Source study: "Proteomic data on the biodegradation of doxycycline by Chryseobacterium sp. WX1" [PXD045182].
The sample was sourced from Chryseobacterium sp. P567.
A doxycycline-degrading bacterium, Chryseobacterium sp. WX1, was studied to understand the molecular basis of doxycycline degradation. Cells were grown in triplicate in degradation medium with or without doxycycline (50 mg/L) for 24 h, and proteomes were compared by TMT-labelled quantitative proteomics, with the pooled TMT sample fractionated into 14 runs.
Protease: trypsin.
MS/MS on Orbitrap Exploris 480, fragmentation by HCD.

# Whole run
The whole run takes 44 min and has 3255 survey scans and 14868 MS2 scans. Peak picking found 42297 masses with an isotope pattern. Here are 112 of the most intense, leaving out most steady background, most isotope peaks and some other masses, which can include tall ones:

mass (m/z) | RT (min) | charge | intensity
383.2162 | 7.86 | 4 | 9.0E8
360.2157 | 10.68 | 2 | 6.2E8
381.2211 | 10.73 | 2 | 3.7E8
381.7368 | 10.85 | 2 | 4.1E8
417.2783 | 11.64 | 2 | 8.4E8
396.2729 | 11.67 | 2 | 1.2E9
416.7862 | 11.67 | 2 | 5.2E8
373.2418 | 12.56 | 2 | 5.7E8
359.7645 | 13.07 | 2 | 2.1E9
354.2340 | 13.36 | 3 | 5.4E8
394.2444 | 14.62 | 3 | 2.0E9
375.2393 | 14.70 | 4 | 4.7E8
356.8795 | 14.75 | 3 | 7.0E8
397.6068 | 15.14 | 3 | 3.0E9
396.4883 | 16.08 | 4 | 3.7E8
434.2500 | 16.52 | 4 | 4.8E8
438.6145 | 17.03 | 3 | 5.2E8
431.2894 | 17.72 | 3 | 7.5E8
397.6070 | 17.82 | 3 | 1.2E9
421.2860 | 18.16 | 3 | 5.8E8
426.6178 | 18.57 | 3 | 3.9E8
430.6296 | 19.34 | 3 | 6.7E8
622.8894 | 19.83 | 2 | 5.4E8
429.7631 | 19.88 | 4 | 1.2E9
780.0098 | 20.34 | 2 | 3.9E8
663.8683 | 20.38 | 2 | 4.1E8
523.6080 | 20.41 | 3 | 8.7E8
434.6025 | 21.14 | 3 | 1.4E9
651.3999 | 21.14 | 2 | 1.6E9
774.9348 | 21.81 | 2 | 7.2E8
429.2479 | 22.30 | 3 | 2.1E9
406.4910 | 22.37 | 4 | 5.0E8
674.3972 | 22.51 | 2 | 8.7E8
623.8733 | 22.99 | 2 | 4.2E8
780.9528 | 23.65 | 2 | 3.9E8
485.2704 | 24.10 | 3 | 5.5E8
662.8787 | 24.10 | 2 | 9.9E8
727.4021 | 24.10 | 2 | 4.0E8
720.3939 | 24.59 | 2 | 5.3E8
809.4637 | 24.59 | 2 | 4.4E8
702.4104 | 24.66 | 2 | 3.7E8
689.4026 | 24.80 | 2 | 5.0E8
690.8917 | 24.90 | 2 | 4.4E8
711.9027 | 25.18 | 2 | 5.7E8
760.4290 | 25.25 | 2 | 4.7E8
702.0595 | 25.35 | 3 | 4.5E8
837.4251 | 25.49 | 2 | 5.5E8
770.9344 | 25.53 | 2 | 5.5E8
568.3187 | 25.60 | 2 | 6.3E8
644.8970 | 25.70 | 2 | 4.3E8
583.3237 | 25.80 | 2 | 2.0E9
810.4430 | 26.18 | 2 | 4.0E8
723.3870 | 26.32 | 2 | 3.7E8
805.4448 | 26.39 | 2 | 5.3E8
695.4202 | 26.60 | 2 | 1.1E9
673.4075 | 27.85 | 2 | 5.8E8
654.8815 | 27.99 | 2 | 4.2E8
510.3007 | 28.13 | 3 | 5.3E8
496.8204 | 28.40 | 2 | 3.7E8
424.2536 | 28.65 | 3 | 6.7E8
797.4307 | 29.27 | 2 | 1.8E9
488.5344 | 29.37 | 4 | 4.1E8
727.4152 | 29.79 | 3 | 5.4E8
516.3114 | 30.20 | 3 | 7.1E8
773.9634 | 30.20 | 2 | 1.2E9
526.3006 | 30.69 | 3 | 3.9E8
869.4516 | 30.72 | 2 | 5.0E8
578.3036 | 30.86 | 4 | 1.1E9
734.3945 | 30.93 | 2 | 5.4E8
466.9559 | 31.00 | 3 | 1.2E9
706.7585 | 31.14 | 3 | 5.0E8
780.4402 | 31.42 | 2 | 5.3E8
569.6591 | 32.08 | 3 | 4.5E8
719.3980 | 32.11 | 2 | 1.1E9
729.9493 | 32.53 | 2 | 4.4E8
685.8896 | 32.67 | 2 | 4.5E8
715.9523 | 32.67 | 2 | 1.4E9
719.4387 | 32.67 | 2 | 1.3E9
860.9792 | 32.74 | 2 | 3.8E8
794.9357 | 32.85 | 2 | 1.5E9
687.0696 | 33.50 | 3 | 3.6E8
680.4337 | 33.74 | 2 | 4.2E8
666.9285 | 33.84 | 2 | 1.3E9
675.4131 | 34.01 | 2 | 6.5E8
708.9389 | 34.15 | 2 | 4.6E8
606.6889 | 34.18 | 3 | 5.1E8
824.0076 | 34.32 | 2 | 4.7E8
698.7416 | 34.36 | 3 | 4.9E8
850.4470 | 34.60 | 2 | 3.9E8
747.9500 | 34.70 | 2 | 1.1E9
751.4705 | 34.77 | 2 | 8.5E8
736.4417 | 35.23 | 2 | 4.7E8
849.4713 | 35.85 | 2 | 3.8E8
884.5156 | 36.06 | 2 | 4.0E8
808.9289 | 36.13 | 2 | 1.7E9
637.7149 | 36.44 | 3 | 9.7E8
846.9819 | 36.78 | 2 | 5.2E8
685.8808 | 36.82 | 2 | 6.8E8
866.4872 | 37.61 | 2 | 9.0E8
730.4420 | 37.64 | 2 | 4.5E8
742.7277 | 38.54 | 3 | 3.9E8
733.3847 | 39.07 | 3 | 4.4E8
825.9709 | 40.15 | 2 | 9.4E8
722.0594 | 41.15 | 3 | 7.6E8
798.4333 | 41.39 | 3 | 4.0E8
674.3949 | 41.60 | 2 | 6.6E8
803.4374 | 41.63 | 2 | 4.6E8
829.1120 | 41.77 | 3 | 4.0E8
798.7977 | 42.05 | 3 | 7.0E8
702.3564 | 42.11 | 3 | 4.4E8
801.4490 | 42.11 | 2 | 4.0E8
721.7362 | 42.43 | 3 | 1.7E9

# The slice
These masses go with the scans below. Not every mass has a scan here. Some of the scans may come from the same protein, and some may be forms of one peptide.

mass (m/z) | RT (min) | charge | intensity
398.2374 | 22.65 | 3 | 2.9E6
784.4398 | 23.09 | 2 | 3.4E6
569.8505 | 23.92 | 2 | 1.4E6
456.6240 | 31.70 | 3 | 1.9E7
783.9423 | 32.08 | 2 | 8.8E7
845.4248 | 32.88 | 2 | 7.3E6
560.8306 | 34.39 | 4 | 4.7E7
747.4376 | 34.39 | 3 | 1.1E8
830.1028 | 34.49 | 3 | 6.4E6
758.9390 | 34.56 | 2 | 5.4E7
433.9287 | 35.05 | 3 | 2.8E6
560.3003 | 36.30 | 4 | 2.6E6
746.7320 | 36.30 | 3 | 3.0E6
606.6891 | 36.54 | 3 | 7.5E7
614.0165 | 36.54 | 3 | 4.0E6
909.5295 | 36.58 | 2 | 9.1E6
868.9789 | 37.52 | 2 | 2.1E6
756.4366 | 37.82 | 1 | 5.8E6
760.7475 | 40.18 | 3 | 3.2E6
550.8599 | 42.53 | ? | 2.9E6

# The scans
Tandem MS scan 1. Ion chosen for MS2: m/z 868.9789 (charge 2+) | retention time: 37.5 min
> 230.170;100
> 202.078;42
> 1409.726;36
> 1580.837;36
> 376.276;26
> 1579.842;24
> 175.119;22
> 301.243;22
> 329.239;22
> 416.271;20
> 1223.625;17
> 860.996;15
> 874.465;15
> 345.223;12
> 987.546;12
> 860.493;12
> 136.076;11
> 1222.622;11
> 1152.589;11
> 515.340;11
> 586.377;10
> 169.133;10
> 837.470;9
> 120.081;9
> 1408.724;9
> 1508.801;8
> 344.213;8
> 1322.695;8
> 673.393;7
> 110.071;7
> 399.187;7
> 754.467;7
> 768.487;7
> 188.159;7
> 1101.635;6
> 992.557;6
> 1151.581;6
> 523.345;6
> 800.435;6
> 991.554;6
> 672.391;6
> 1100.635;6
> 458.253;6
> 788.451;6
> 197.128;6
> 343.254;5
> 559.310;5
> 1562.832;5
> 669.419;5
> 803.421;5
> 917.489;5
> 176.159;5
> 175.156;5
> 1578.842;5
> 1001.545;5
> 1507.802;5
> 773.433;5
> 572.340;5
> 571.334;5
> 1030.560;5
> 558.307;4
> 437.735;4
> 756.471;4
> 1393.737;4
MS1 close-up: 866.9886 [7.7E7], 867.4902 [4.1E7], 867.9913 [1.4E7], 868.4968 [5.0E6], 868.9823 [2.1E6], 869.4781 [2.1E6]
Assignments: whole tag 230.170 | y1 175.119 | a1 301.243 | b1 329.239 | b2 416.271 | b7 874.465 | y3 345.223 | b8 987.546 | imm Y 136.076 | y11 1222.622 | b3 515.340 | b4 586.377 | y13 1408.724 | b9 iso1 1101.635 | y9 iso1 992.557 | y10 1151.581 | y9 991.554 | b9 1100.635 | b13 1562.832 | b6 803.421
Possible identities: {"[+229.1629]-VSVAC[+57.0215]GAILYEAVR": "99%"}
From: 23S rRNA (Guanosine(2251)-2'-O)-methyltransferase RlmB (rlmB, A0A411DJB4, Chryseobacterium indologenes)

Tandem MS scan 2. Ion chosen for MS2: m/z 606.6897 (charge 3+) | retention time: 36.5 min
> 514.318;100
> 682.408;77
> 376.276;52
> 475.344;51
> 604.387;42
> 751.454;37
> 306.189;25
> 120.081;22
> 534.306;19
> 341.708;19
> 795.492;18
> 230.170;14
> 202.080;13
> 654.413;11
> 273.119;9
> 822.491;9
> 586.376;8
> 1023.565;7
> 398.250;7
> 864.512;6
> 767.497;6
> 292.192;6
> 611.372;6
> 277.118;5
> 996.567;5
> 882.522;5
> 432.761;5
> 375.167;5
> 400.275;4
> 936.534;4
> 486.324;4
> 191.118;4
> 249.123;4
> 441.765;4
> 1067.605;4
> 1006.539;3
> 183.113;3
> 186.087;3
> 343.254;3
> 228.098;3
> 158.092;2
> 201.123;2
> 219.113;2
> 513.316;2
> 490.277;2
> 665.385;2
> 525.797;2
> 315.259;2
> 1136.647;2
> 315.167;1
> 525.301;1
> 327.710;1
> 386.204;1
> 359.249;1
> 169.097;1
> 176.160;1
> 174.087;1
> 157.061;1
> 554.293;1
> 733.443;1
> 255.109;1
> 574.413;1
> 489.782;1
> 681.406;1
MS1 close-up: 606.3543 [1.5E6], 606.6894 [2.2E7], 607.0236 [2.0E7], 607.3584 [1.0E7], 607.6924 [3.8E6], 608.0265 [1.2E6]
Assignments: b3 514.318 | b5 682.408 | y1 376.276 | y2 475.344 | y3 604.387 | y4 751.454 | imm F 120.081 | b6 795.492 | whole tag 230.170 | int SN 202.080 | a5 654.413 | int SNA 273.119 | y5 822.491 | y3-H2O 586.376 | y7 1023.565 | b7-H2O 864.512 | a6 767.497 | b4 611.372 | int FE 277.118 | b8 996.567 | b7 882.522 | b2 400.275 | y6 936.534 | a3 486.324 | int AF-CO 191.118 | int FE-CO 249.123 | b9 1067.605 | y7-NH3 1006.539 | int IS-H2O 183.113 | int NA 186.087 | b1 343.254 | int NA-CO 158.092 | int IS 201.123 | int AF 219.113 | b5-NH3 665.385 | a1 315.259 | y8 1136.647 | int ISN 315.167 | int AISN 386.204 | y1-NH3 359.249 | int PA 169.097 | int SN-CO 174.087 | int PAISNA 554.293 | y4-H2O 733.443 | int SNA-H2O 255.109
Possible identities: {"[+229.1629]-LGNPAISNAFEVK[+229.1629]": "99%"}
From: Porin family protein (EU348_02500, A0A411DIB1, Chryseobacterium indologenes)

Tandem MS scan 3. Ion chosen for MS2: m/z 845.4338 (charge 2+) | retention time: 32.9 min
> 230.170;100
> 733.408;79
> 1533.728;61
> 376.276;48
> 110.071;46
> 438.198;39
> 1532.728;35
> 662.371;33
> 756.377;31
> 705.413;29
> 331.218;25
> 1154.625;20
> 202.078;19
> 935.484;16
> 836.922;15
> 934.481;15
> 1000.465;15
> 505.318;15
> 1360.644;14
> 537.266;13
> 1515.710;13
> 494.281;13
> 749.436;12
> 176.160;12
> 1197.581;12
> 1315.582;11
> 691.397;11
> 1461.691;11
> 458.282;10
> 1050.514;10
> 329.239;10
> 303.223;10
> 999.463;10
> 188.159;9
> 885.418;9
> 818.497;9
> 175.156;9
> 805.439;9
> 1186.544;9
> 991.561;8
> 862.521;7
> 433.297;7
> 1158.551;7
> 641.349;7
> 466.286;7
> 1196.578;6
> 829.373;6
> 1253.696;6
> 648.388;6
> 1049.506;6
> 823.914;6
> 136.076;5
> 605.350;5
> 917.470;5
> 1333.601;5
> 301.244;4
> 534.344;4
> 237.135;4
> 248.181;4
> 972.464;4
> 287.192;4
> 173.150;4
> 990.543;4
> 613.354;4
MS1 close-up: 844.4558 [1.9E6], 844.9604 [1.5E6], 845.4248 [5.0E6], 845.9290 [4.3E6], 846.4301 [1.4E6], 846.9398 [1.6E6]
Assignments: whole tag 230.170 | y1 376.276 | b4 756.377 | b1 331.218 | y5 iso1 935.484 | prec-NH3++ 836.922 | y5 934.481 | y2 505.318 | b2 494.281 | y3 691.397 | a1 303.223 | b6 999.463 | b5 885.418 | y4 805.439 | b3 641.349 | a2 466.286 | y7 1196.578 | y6 1049.506 | imm Y 136.076 | a3 613.354
Possible identities: {"[+229.1629]-TYFDENWEK[+229.1629]": "99%"}
From: Membrane-binding protein (EU348_08685, A0A411DLM0, Chryseobacterium indologenes)

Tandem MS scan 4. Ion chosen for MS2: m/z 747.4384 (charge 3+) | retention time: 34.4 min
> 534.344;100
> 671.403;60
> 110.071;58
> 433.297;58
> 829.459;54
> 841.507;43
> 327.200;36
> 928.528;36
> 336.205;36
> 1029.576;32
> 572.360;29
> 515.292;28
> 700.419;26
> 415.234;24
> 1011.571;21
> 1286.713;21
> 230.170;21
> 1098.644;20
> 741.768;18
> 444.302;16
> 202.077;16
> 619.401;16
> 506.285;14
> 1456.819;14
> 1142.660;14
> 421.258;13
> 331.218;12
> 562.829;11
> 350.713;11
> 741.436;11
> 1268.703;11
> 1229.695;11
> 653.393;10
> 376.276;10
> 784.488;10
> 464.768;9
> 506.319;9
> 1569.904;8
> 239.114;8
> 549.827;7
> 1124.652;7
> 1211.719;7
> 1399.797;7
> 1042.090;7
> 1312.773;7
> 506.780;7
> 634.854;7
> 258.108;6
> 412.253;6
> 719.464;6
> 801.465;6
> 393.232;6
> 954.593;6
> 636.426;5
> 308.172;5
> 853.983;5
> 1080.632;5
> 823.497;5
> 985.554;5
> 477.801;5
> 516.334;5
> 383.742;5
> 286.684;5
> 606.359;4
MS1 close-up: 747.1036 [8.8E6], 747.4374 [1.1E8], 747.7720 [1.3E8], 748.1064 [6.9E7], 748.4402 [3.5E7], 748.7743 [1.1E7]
Assignments: y3 534.344 | y4 671.403 | imm H 110.071 | y2 433.297 | b5 829.459 | y6 841.507 | y4-H2O++ 327.200 | b6 928.528 | y4++ 336.205 | b7 1029.576 | b3 572.360 | b4 700.419 | b7-H2O 1011.571 | b10 1286.713 | whole tag 230.170 | y9 1098.644 | prec-NH3+++ 741.768 | b2 444.302 | b12 1456.819 | b8 1142.660 | y6++ 421.258 | b1 331.218 | prec-H2O+++ 741.436 | b10-H2O 1268.703 | b9 1229.695 | y4-H2O 653.393 | y1 376.276 | y5 784.488 | b13 1569.904 | int HT 239.114 | y9++ 549.827 | b8-H2O 1124.652 | y10 1211.719 | b11 1399.797 | y11 1312.773 | int QE 258.108 | y6-H2O++ 412.253 | a5 801.465 | y7 954.593 | int GLH 308.172 | b14++ 853.983 | y9-H2O 1080.632 | y6-H2O 823.497 | y7++ 477.801 | y3-H2O 516.334 | y5-H2O++ 383.742
Possible identities: {"[+229.1629]-TLQQEVTLSGIGLHTGK[+229.1629]": "99%"}
From: Multifunctional fusion protein (fabZ, A0A411DJN2, Chryseobacterium indologenes)

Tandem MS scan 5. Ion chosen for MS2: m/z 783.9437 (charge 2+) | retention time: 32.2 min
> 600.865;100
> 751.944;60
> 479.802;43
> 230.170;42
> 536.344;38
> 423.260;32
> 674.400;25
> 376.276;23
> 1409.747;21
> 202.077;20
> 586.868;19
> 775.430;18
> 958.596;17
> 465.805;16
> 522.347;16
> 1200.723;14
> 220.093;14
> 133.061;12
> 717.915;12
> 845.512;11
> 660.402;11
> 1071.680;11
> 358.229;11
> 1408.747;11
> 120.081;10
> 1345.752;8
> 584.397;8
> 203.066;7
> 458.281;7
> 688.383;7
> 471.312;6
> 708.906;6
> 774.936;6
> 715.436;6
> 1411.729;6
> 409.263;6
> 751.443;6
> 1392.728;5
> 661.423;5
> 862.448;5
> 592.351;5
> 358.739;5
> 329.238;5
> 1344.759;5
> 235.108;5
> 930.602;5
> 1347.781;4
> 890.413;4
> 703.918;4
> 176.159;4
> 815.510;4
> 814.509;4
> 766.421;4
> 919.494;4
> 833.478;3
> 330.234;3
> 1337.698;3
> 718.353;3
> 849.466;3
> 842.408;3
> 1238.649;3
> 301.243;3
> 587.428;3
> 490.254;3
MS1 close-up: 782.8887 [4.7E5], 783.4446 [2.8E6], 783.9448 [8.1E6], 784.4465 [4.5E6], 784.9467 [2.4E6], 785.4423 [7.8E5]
Assignments: b6++ 600.865 | b4++ 479.802 | whole tag 230.170 | b5++ 536.344 | b7++ 674.400 | prec-NH3++ 775.430 | b4 958.596 | b6 1200.723 | y2 220.093 | y1 133.061 | b8++ 717.915 | b3 845.512 | b5 1071.680 | imm F 120.081 | y2-NH3 203.066 | b8-H2O++ 708.906 | prec-H2O++ 774.936 | b6-NH3++ 592.351 | int FS 235.108 | a4 930.602 | b7 1347.781 | b1 587.428
Possible identities: {"[+229.1629]-K[+229.1629]EELIEFSN": "90%"}

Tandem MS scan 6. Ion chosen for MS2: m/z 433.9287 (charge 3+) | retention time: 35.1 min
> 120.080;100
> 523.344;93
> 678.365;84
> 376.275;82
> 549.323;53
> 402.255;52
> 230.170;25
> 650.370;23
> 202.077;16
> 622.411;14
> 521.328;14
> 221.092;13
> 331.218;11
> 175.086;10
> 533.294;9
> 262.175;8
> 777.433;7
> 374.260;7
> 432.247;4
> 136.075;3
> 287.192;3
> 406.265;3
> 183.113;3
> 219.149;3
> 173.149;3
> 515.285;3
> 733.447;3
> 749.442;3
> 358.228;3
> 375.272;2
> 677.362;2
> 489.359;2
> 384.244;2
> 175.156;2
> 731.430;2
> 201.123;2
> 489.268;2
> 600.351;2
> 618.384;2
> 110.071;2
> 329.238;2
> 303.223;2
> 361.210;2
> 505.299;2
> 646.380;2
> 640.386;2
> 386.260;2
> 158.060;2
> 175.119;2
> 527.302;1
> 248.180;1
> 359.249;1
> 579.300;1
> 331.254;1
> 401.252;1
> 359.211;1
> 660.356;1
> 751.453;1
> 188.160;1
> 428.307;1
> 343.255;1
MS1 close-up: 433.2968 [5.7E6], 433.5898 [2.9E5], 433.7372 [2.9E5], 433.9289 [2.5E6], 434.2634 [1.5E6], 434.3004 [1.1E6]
Assignments: imm F 120.080 | y2 523.344 | b4 678.365 | y1 376.275 | b3 549.323 | b2 402.255 | whole tag 230.170 | a4 650.370 | y3 622.411 | a3 521.328 | b1 331.218 | y2++ 262.175 | b5 777.433 | a2 374.260 | y4-H2O 733.447 | a5 749.442 | b2-H2O 384.244 | a1 303.223 | y1-NH3 359.249 | b4-H2O 660.356 | y4 751.453
Possible identities: {"[+229.1629]-TAFEVFK[+229.1629]": "90%"}
From: TPM domain-containing protein (EU348_13975, A0A411DPE4, Chryseobacterium indologenes)

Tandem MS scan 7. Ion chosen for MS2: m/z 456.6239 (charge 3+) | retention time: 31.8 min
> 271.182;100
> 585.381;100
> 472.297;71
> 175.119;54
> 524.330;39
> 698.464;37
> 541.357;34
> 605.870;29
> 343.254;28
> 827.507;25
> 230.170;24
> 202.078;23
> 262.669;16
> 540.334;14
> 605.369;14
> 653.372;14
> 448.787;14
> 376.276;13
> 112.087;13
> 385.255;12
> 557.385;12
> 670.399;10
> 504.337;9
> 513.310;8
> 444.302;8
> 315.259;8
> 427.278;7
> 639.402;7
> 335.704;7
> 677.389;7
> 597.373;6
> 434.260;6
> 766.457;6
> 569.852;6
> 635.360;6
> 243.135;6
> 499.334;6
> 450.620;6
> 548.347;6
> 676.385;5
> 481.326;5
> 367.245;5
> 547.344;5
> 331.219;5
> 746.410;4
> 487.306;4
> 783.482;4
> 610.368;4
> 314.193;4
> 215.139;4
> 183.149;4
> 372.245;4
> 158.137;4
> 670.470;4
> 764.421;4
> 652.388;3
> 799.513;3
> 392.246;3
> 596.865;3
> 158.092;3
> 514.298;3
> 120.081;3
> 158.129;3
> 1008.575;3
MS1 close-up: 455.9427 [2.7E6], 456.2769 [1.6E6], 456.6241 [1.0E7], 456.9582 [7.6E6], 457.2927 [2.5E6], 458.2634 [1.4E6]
Assignments: y4++ 271.182 | b3 585.381 | b2 472.297 | y1 175.119 | y4-NH3 524.330 | b4 698.464 | y4 541.357 | b1 343.254 | b5 827.507 | whole tag 230.170 | y4-NH3++ 262.669 | y5-NH3 653.372 | y7++ 448.787 | imm R-NH3 112.087 | a3 557.385 | y5 670.399 | y8++ 513.310 | y3 444.302 | a1 315.259 | y3-NH3 427.278 | y5++ 335.704 | b8++ 597.373 | y6-NH3 766.457 | int EL 243.135 | prec-H2O+++ 450.620 | int PIR 367.245 | y2 331.219 | y6 783.482 | y2-NH3 314.193 | int EL-CO 215.139 | a4 670.470 | y5-H2O 652.388 | a5 799.513 | y6++ 392.246 | y1-NH3 158.092 | y8-NH3 1008.575
Possible identities: {"[+229.1629]-IELIEPIRR": "99%"}
From: Multifunctional fusion protein (fabZ, A0A411DJN2, Chryseobacterium indologenes)

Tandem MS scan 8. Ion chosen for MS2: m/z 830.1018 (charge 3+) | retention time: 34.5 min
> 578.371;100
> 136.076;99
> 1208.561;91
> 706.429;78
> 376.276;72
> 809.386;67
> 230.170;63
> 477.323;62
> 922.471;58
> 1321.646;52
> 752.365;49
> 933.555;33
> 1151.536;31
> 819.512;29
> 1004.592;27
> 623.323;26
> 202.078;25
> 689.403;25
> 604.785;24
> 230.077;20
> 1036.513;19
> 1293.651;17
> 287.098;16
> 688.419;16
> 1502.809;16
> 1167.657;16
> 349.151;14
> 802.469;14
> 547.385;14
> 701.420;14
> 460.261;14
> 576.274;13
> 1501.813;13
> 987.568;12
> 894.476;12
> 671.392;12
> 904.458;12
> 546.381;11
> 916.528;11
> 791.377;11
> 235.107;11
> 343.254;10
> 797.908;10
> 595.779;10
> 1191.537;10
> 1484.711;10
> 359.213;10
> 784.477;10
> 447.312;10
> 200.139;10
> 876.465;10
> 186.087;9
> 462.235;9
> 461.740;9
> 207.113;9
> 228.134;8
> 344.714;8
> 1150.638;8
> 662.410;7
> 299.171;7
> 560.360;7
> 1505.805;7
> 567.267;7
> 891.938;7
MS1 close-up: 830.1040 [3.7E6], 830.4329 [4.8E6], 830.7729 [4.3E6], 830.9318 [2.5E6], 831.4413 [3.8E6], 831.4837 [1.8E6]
Assignments: y3 578.371 | imm Y 136.076 | b9 1208.561 | y4 706.429 | y1 376.276 | b5 809.386 | whole tag 230.170 | y2 477.323 | b6 922.471 | b10 1321.646 | b4 752.365 | y6 933.555 | b8 1151.536 | y5 819.512 | y7 1004.592 | b3 623.323 | y4-NH3 689.403 | int ND 230.077 | b7 1036.513 | a10 1293.651 | int NDG 287.098 | y4-H2O 688.419 | y8 1167.657 | int YAN 349.151 | b2 460.261 | y7-NH3 987.568 | a6 894.476 | b6-H2O 904.458 | y6-NH3 916.528 | b5-H2O 791.377 | int YA 235.107 | b9-NH3 1191.537 | b11 1484.711 | b1 359.213 | int LN-CO 200.139 | int AN 186.087 | int LYAN 462.235 | int YA-CO 207.113 | int LN 228.134 | y4-H2O++ 344.714 | y8-NH3 1150.638 | int ANL 299.171 | y3-H2O 560.360
Possible identities: {"[+229.1629]-ETYEGLNDGLYANLQTTK[+229.1629]": "99%"}
From: peptidylprolyl isomerase (EU348_21225, A0A411DUA7, Chryseobacterium indologenes)

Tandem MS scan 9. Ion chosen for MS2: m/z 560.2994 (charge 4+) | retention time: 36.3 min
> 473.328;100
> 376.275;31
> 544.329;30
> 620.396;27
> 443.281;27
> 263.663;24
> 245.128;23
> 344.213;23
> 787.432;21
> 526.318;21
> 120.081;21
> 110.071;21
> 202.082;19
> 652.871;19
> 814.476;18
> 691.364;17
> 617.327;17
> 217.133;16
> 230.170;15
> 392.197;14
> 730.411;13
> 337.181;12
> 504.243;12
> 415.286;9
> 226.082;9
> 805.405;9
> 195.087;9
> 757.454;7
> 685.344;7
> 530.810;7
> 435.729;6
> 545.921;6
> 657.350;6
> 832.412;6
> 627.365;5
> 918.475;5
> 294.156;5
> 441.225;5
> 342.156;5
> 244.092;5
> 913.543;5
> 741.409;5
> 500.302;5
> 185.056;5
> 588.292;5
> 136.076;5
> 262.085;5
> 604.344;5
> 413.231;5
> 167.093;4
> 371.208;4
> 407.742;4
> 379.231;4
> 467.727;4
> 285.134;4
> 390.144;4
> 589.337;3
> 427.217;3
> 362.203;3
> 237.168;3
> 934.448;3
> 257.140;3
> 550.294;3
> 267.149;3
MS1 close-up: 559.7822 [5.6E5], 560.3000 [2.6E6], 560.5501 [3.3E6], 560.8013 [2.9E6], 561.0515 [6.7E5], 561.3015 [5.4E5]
Assignments: y2 473.328 | y1 376.275 | b3 544.329 | y3 620.396 | b2 443.281 | int PF 245.128 | b1 344.213 | b3-H2O 526.318 | imm F 120.081 | imm H 110.071 | y9++ 652.871 | y5 814.476 | b4 691.364 | int PF-CO 217.133 | whole tag 230.170 | int PFF 392.197 | a2 415.286 | int NE-H2O 226.082 | b5 805.405 | int GH 195.087 | y4 757.454 | int PFFVGH 685.344 | y7++ 530.810 | b4-CH4SO 627.365 | int VGH 294.156 | int FVGH 441.225 | int GHF 342.156 | int NE 244.092 | y6 913.543 | b5-CH4SO 741.409 | int M[+15.9949]N 262.085 | y8++ 604.344 | int GH-CO 167.093 | y5++ 407.742 | y4++ 379.231 | int HF 285.134 | y2++ 237.168 | b6 934.448 | int HF-CO 257.140
Possible identities: {"[+229.1629]-NVTM[+15.9949]NEPFFVGHFPK[+229.1629]": "99%"}
From: Multifunctional fusion protein (fabZ, A0A411DJN2, Chryseobacterium indologenes)

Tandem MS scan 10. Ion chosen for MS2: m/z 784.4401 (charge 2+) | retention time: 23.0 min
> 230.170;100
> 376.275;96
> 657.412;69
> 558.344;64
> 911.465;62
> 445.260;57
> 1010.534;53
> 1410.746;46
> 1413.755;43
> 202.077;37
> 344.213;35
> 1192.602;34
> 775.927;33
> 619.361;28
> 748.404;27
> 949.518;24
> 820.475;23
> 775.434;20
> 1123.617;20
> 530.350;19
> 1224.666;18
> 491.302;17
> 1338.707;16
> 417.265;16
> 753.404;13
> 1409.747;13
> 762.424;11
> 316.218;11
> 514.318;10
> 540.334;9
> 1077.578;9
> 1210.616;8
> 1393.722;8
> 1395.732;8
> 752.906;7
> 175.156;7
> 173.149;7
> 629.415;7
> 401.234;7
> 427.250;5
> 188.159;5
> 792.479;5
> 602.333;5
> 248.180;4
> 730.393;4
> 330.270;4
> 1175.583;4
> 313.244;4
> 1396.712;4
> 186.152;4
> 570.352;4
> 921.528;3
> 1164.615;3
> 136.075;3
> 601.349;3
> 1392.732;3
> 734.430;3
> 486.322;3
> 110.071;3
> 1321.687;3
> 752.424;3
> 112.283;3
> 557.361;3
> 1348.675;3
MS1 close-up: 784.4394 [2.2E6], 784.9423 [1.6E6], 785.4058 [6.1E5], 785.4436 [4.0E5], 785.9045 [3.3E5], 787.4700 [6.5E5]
Assignments: whole tag 230.170 | y1 376.275 | b4 657.412 | b3 558.344 | y5 911.465 | b2 445.260 | y6 1010.534 | b1 344.213 | b8 1192.602 | prec-NH3++ 775.927 | y3 619.361 | y4 748.404 | b6 949.518 | b5 820.475 | prec-H2O++ 775.434 | y7 1123.617 | a3 530.350 | y8 1224.666 | y2 491.302 | a2 417.265 | a1 316.218 | b3-H2O 540.334 | b7 1077.578 | a4 629.415 | b2-H2O 427.250 | a5 792.479 | y3-NH3 602.333 | y4-H2O 730.393 | b8-NH3 1175.583 | a6 921.528 | a8 1164.615 | imm Y 136.075 | y3-H2O 601.349
Possible identities: {"[+229.1629]-NTIVYEQDK[+229.1629]": "99%"}
From: Radical SAM protein (EU348_19090, A0A411DS49, Chryseobacterium indologenes)

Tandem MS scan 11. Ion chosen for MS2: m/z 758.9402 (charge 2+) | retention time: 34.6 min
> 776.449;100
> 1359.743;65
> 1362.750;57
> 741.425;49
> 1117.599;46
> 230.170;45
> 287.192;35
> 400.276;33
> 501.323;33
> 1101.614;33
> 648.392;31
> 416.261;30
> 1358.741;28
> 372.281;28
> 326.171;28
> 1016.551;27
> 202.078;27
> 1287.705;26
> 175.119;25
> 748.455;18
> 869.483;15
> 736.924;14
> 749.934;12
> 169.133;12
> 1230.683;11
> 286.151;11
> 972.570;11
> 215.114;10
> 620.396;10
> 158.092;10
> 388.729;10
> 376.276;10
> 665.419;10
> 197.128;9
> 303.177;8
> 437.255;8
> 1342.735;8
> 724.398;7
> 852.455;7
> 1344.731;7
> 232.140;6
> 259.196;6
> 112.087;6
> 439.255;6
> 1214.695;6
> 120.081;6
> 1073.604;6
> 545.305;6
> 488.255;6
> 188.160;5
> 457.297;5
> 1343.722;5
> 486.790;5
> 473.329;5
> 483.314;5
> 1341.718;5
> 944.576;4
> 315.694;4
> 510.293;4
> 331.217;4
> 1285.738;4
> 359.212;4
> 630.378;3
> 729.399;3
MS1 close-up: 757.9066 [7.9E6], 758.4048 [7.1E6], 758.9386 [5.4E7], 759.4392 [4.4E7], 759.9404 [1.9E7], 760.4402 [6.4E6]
Assignments: b5 776.449 | y7 741.425 | y10 1117.599 | whole tag 230.170 | b1 287.192 | b2 400.276 | b3 501.323 | b8 1101.614 | b4 648.392 | y4 416.261 | a2 372.281 | int PVE 326.171 | y9 1016.551 | y1 175.119 | a5 748.455 | y8 869.483 | prec-H2O++ 749.934 | int PV-CO 169.133 | y11 1230.683 | y3-NH3 286.151 | b7 972.570 | y2-NH3 215.114 | a4 620.396 | y1-NH3 158.092 | int PV 197.128 | y3 303.177 | y7-NH3 724.398 | y8-NH3 852.455 | y2 232.140 | a1 259.196 | imm R-NH3 112.087 | int PVEI 439.255 | b9 1214.695 | imm F 120.081 | y5 545.305 | a3 473.329 | b3-H2O 483.314 | a7 944.576 | int PVEIA 510.293 | b10 1285.738 | b4-H2O 630.378
Possible identities: {"[+229.1629]-GITFQPVEIAGR": "99%"}
From: Radical SAM protein (EU348_19090, A0A411DS49, Chryseobacterium indologenes)

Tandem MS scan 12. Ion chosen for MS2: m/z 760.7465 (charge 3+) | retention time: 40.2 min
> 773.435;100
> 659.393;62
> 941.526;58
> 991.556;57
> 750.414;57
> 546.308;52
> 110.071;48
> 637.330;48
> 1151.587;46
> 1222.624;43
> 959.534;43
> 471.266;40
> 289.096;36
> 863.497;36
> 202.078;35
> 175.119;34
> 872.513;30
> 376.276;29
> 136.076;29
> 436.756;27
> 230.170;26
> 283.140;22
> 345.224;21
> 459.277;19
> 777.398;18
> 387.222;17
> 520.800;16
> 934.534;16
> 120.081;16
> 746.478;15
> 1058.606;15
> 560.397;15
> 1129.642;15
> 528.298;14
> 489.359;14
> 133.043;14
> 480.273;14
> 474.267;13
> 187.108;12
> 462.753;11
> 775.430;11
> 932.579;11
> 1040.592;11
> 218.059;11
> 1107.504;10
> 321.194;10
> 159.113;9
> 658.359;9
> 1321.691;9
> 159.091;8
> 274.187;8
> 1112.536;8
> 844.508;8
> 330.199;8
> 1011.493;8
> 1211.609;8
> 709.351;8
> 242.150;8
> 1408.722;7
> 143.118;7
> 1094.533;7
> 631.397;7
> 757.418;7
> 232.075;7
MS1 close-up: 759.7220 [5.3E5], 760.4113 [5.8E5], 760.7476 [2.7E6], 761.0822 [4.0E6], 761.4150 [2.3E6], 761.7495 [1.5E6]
Relative to scan 1, the neutral mass is about 543.27 Da heavier. Shared peaks include scan 1's y1, y3, y9, y10, y11 and y13. Moved by the same mass: that scan's b2 to 959.534 (b7 here), b3 to 1058.606 (b8 here), b4 to 1129.642 (b9 here).
Assignments: b5 773.435 | b4 659.393 | b7-H2O 941.526 | y9 991.556 | y6 750.414 | b3 546.308 | y5 637.330 | y10 1151.587 | y11 1222.624 | b7 959.534 | int AC[+57.0215]G 289.096 | y7 863.497 | y1 175.119 | imm Y 136.076 | whole tag 230.170 | y3 345.224 | b2 459.277 | y8 934.534 | b8 1058.606 | b9 1129.642 | b3-H2O 528.298 | imm C(cam) 133.043 | y4 474.267 | int VS 187.108 | b8-H2O 1040.592 | int C[+57.0215]G 218.059 | int VS-CO 159.113 | y12 1321.691 | y2 274.187 | int GAI 242.150 | y13 1408.722 | a4 631.397 | int AC[+57.0215] 232.075
Possible identities: {"[+229.1629]-TQSLNVSVAC[+57.0215]GAILYEAVR": "99%"}
From: 23S rRNA (Guanosine(2251)-2'-O)-methyltransferase RlmB (rlmB, A0A411DJB4, Chryseobacterium indologenes)

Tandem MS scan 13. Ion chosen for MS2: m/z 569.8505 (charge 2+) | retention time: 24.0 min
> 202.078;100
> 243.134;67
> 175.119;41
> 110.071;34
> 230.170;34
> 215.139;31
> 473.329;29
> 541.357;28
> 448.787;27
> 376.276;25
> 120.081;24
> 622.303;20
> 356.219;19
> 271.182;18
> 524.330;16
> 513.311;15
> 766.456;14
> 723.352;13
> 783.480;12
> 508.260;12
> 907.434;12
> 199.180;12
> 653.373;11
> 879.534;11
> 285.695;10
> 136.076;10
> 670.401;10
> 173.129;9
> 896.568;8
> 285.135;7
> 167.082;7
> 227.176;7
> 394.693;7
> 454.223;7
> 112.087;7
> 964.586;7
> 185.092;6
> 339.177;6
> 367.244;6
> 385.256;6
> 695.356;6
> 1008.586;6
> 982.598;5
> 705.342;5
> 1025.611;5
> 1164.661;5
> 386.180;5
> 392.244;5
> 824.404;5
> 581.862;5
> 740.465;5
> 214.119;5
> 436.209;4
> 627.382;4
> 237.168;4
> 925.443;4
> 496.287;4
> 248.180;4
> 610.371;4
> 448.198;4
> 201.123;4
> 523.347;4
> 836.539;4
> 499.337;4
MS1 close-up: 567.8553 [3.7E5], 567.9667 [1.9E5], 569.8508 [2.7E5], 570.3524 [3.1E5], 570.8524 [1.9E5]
Compared with scan 7, this peptide measures about 229.16 Da lighter. Recurring here: that scan's y1, y4, y4++, y5, y6, y6++, y7++ and y8++. Shifted by that mass: that scan's b2 to 243.134, b3 to 356.219.
Assignments: b2 243.134 | y1 175.119 | a2 215.139 | y4 541.357 | y7++ 448.787 | b3 356.219 | y4++ 271.182 | y4-NH3 524.330 | y8++ 513.311 | y6-NH3 766.456 | y6 783.480 | int LI-CO 199.180 | y5-NH3 653.373 | y7-NH3 879.534 | y5 670.401 | y7 896.568 | int LI 227.176 | imm R-NH3 112.087 | b8 964.586 | int PIR 367.244 | y8-NH3 1008.586 | y8 1025.611 | y6++ 392.244 | int EPIR 496.287 | y4-H2O 523.347
Possible identities: {"IELIEPIRR": "99%"}
From: Multifunctional fusion protein (fabZ, A0A411DJN2, Chryseobacterium indologenes)

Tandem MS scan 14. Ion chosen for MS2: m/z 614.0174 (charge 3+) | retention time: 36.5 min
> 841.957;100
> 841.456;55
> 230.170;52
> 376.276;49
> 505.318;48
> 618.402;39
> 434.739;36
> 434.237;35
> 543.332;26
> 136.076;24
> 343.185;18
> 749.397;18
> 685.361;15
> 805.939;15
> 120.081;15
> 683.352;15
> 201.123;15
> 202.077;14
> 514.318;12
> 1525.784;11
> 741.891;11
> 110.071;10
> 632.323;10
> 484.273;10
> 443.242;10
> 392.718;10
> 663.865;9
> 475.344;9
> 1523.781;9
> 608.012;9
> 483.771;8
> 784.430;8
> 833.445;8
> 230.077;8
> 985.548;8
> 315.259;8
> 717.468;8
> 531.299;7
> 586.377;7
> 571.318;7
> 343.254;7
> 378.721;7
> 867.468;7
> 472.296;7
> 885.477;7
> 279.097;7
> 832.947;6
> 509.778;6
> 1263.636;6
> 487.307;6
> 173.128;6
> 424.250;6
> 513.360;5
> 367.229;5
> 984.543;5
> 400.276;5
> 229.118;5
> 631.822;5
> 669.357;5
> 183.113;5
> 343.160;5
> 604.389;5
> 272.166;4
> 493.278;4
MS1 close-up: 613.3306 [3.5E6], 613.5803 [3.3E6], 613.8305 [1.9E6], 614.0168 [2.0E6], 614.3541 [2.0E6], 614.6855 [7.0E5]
Assignments: none
Possible identities: no confident match

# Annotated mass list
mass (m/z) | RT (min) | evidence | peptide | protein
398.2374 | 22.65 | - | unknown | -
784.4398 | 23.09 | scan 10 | [+229.1629]-NTIVYEQDK[+229.1629] | Radical SAM protein (A0A411DS49)
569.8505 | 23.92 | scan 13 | IELIEPIRR | fabZ
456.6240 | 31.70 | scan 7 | [+229.1629]-IELIEPIRR | fabZ
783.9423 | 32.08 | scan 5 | [+229.1629]-K[+229.1629]EELIEFSN | -
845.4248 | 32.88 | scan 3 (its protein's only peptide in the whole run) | [+229.1629]-TYFDENWEK[+229.1629] | Membrane-binding protein (A0A411DLM0) (rests on one peptide)
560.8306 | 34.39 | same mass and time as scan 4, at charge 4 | [+229.1629]-TLQQEVTLSGIGLHTGK[+229.1629] | fabZ
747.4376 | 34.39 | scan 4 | [+229.1629]-TLQQEVTLSGIGLHTGK[+229.1629] | fabZ
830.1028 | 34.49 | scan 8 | [+229.1629]-ETYEGLNDGLYANLQTTK[+229.1629] | peptidylprolyl isomerase (A0A411DUA7)
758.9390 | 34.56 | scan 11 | [+229.1629]-GITFQPVEIAGR | Radical SAM protein (A0A411DS49)
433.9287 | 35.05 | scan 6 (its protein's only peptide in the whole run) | [+229.1629]-TAFEVFK[+229.1629] | TPM domain-containing protein (A0A411DPE4) (rests on one peptide)
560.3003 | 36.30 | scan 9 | [+229.1629]-NVTM[+15.9949]NEPFFVGHFPK[+229.1629] | fabZ
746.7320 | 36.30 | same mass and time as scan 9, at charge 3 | [+229.1629]-NVTM[+15.9949]NEPFFVGHFPK[+229.1629] | fabZ
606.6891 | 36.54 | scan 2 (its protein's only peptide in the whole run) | [+229.1629]-LGNPAISNAFEVK[+229.1629] | Porin family protein (A0A411DIB1) (rests on one peptide)
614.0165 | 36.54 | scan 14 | unknown | -
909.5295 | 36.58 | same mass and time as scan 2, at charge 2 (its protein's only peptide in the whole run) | [+229.1629]-LGNPAISNAFEVK[+229.1629] | Porin family protein (A0A411DIB1) (rests on one peptide)
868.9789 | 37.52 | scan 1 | [+229.1629]-VSVAC[+57.0215]GAILYEAVR | rlmB
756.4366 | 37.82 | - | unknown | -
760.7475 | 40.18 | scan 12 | [+229.1629]-TQSLNVSVAC[+57.0215]GAILYEAVR | rlmB
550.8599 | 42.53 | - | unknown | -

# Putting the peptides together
- Scans 1 and 12: 2 peptides of 23S rRNA (Guanosine(2251)-2'-O)-methyltransferase RlmB (rlmB, A0A411DJB4, Chryseobacterium indologenes). These scans cover residues 222-240 of its 249 residues.
- Scans 4, 7, 9 and 13: 3 peptides of Multifunctional fusion protein (fabZ, A0A411DJN2, Chryseobacterium indologenes). These scans cover residues 7-23, 355-369 and 426-434 of its 465 residues.
- Scans 10 and 11: 2 peptides of Radical SAM protein (EU348_19090, A0A411DS49, Chryseobacterium indologenes). These scans cover residues 271-282 and 354-362 of its 467 residues.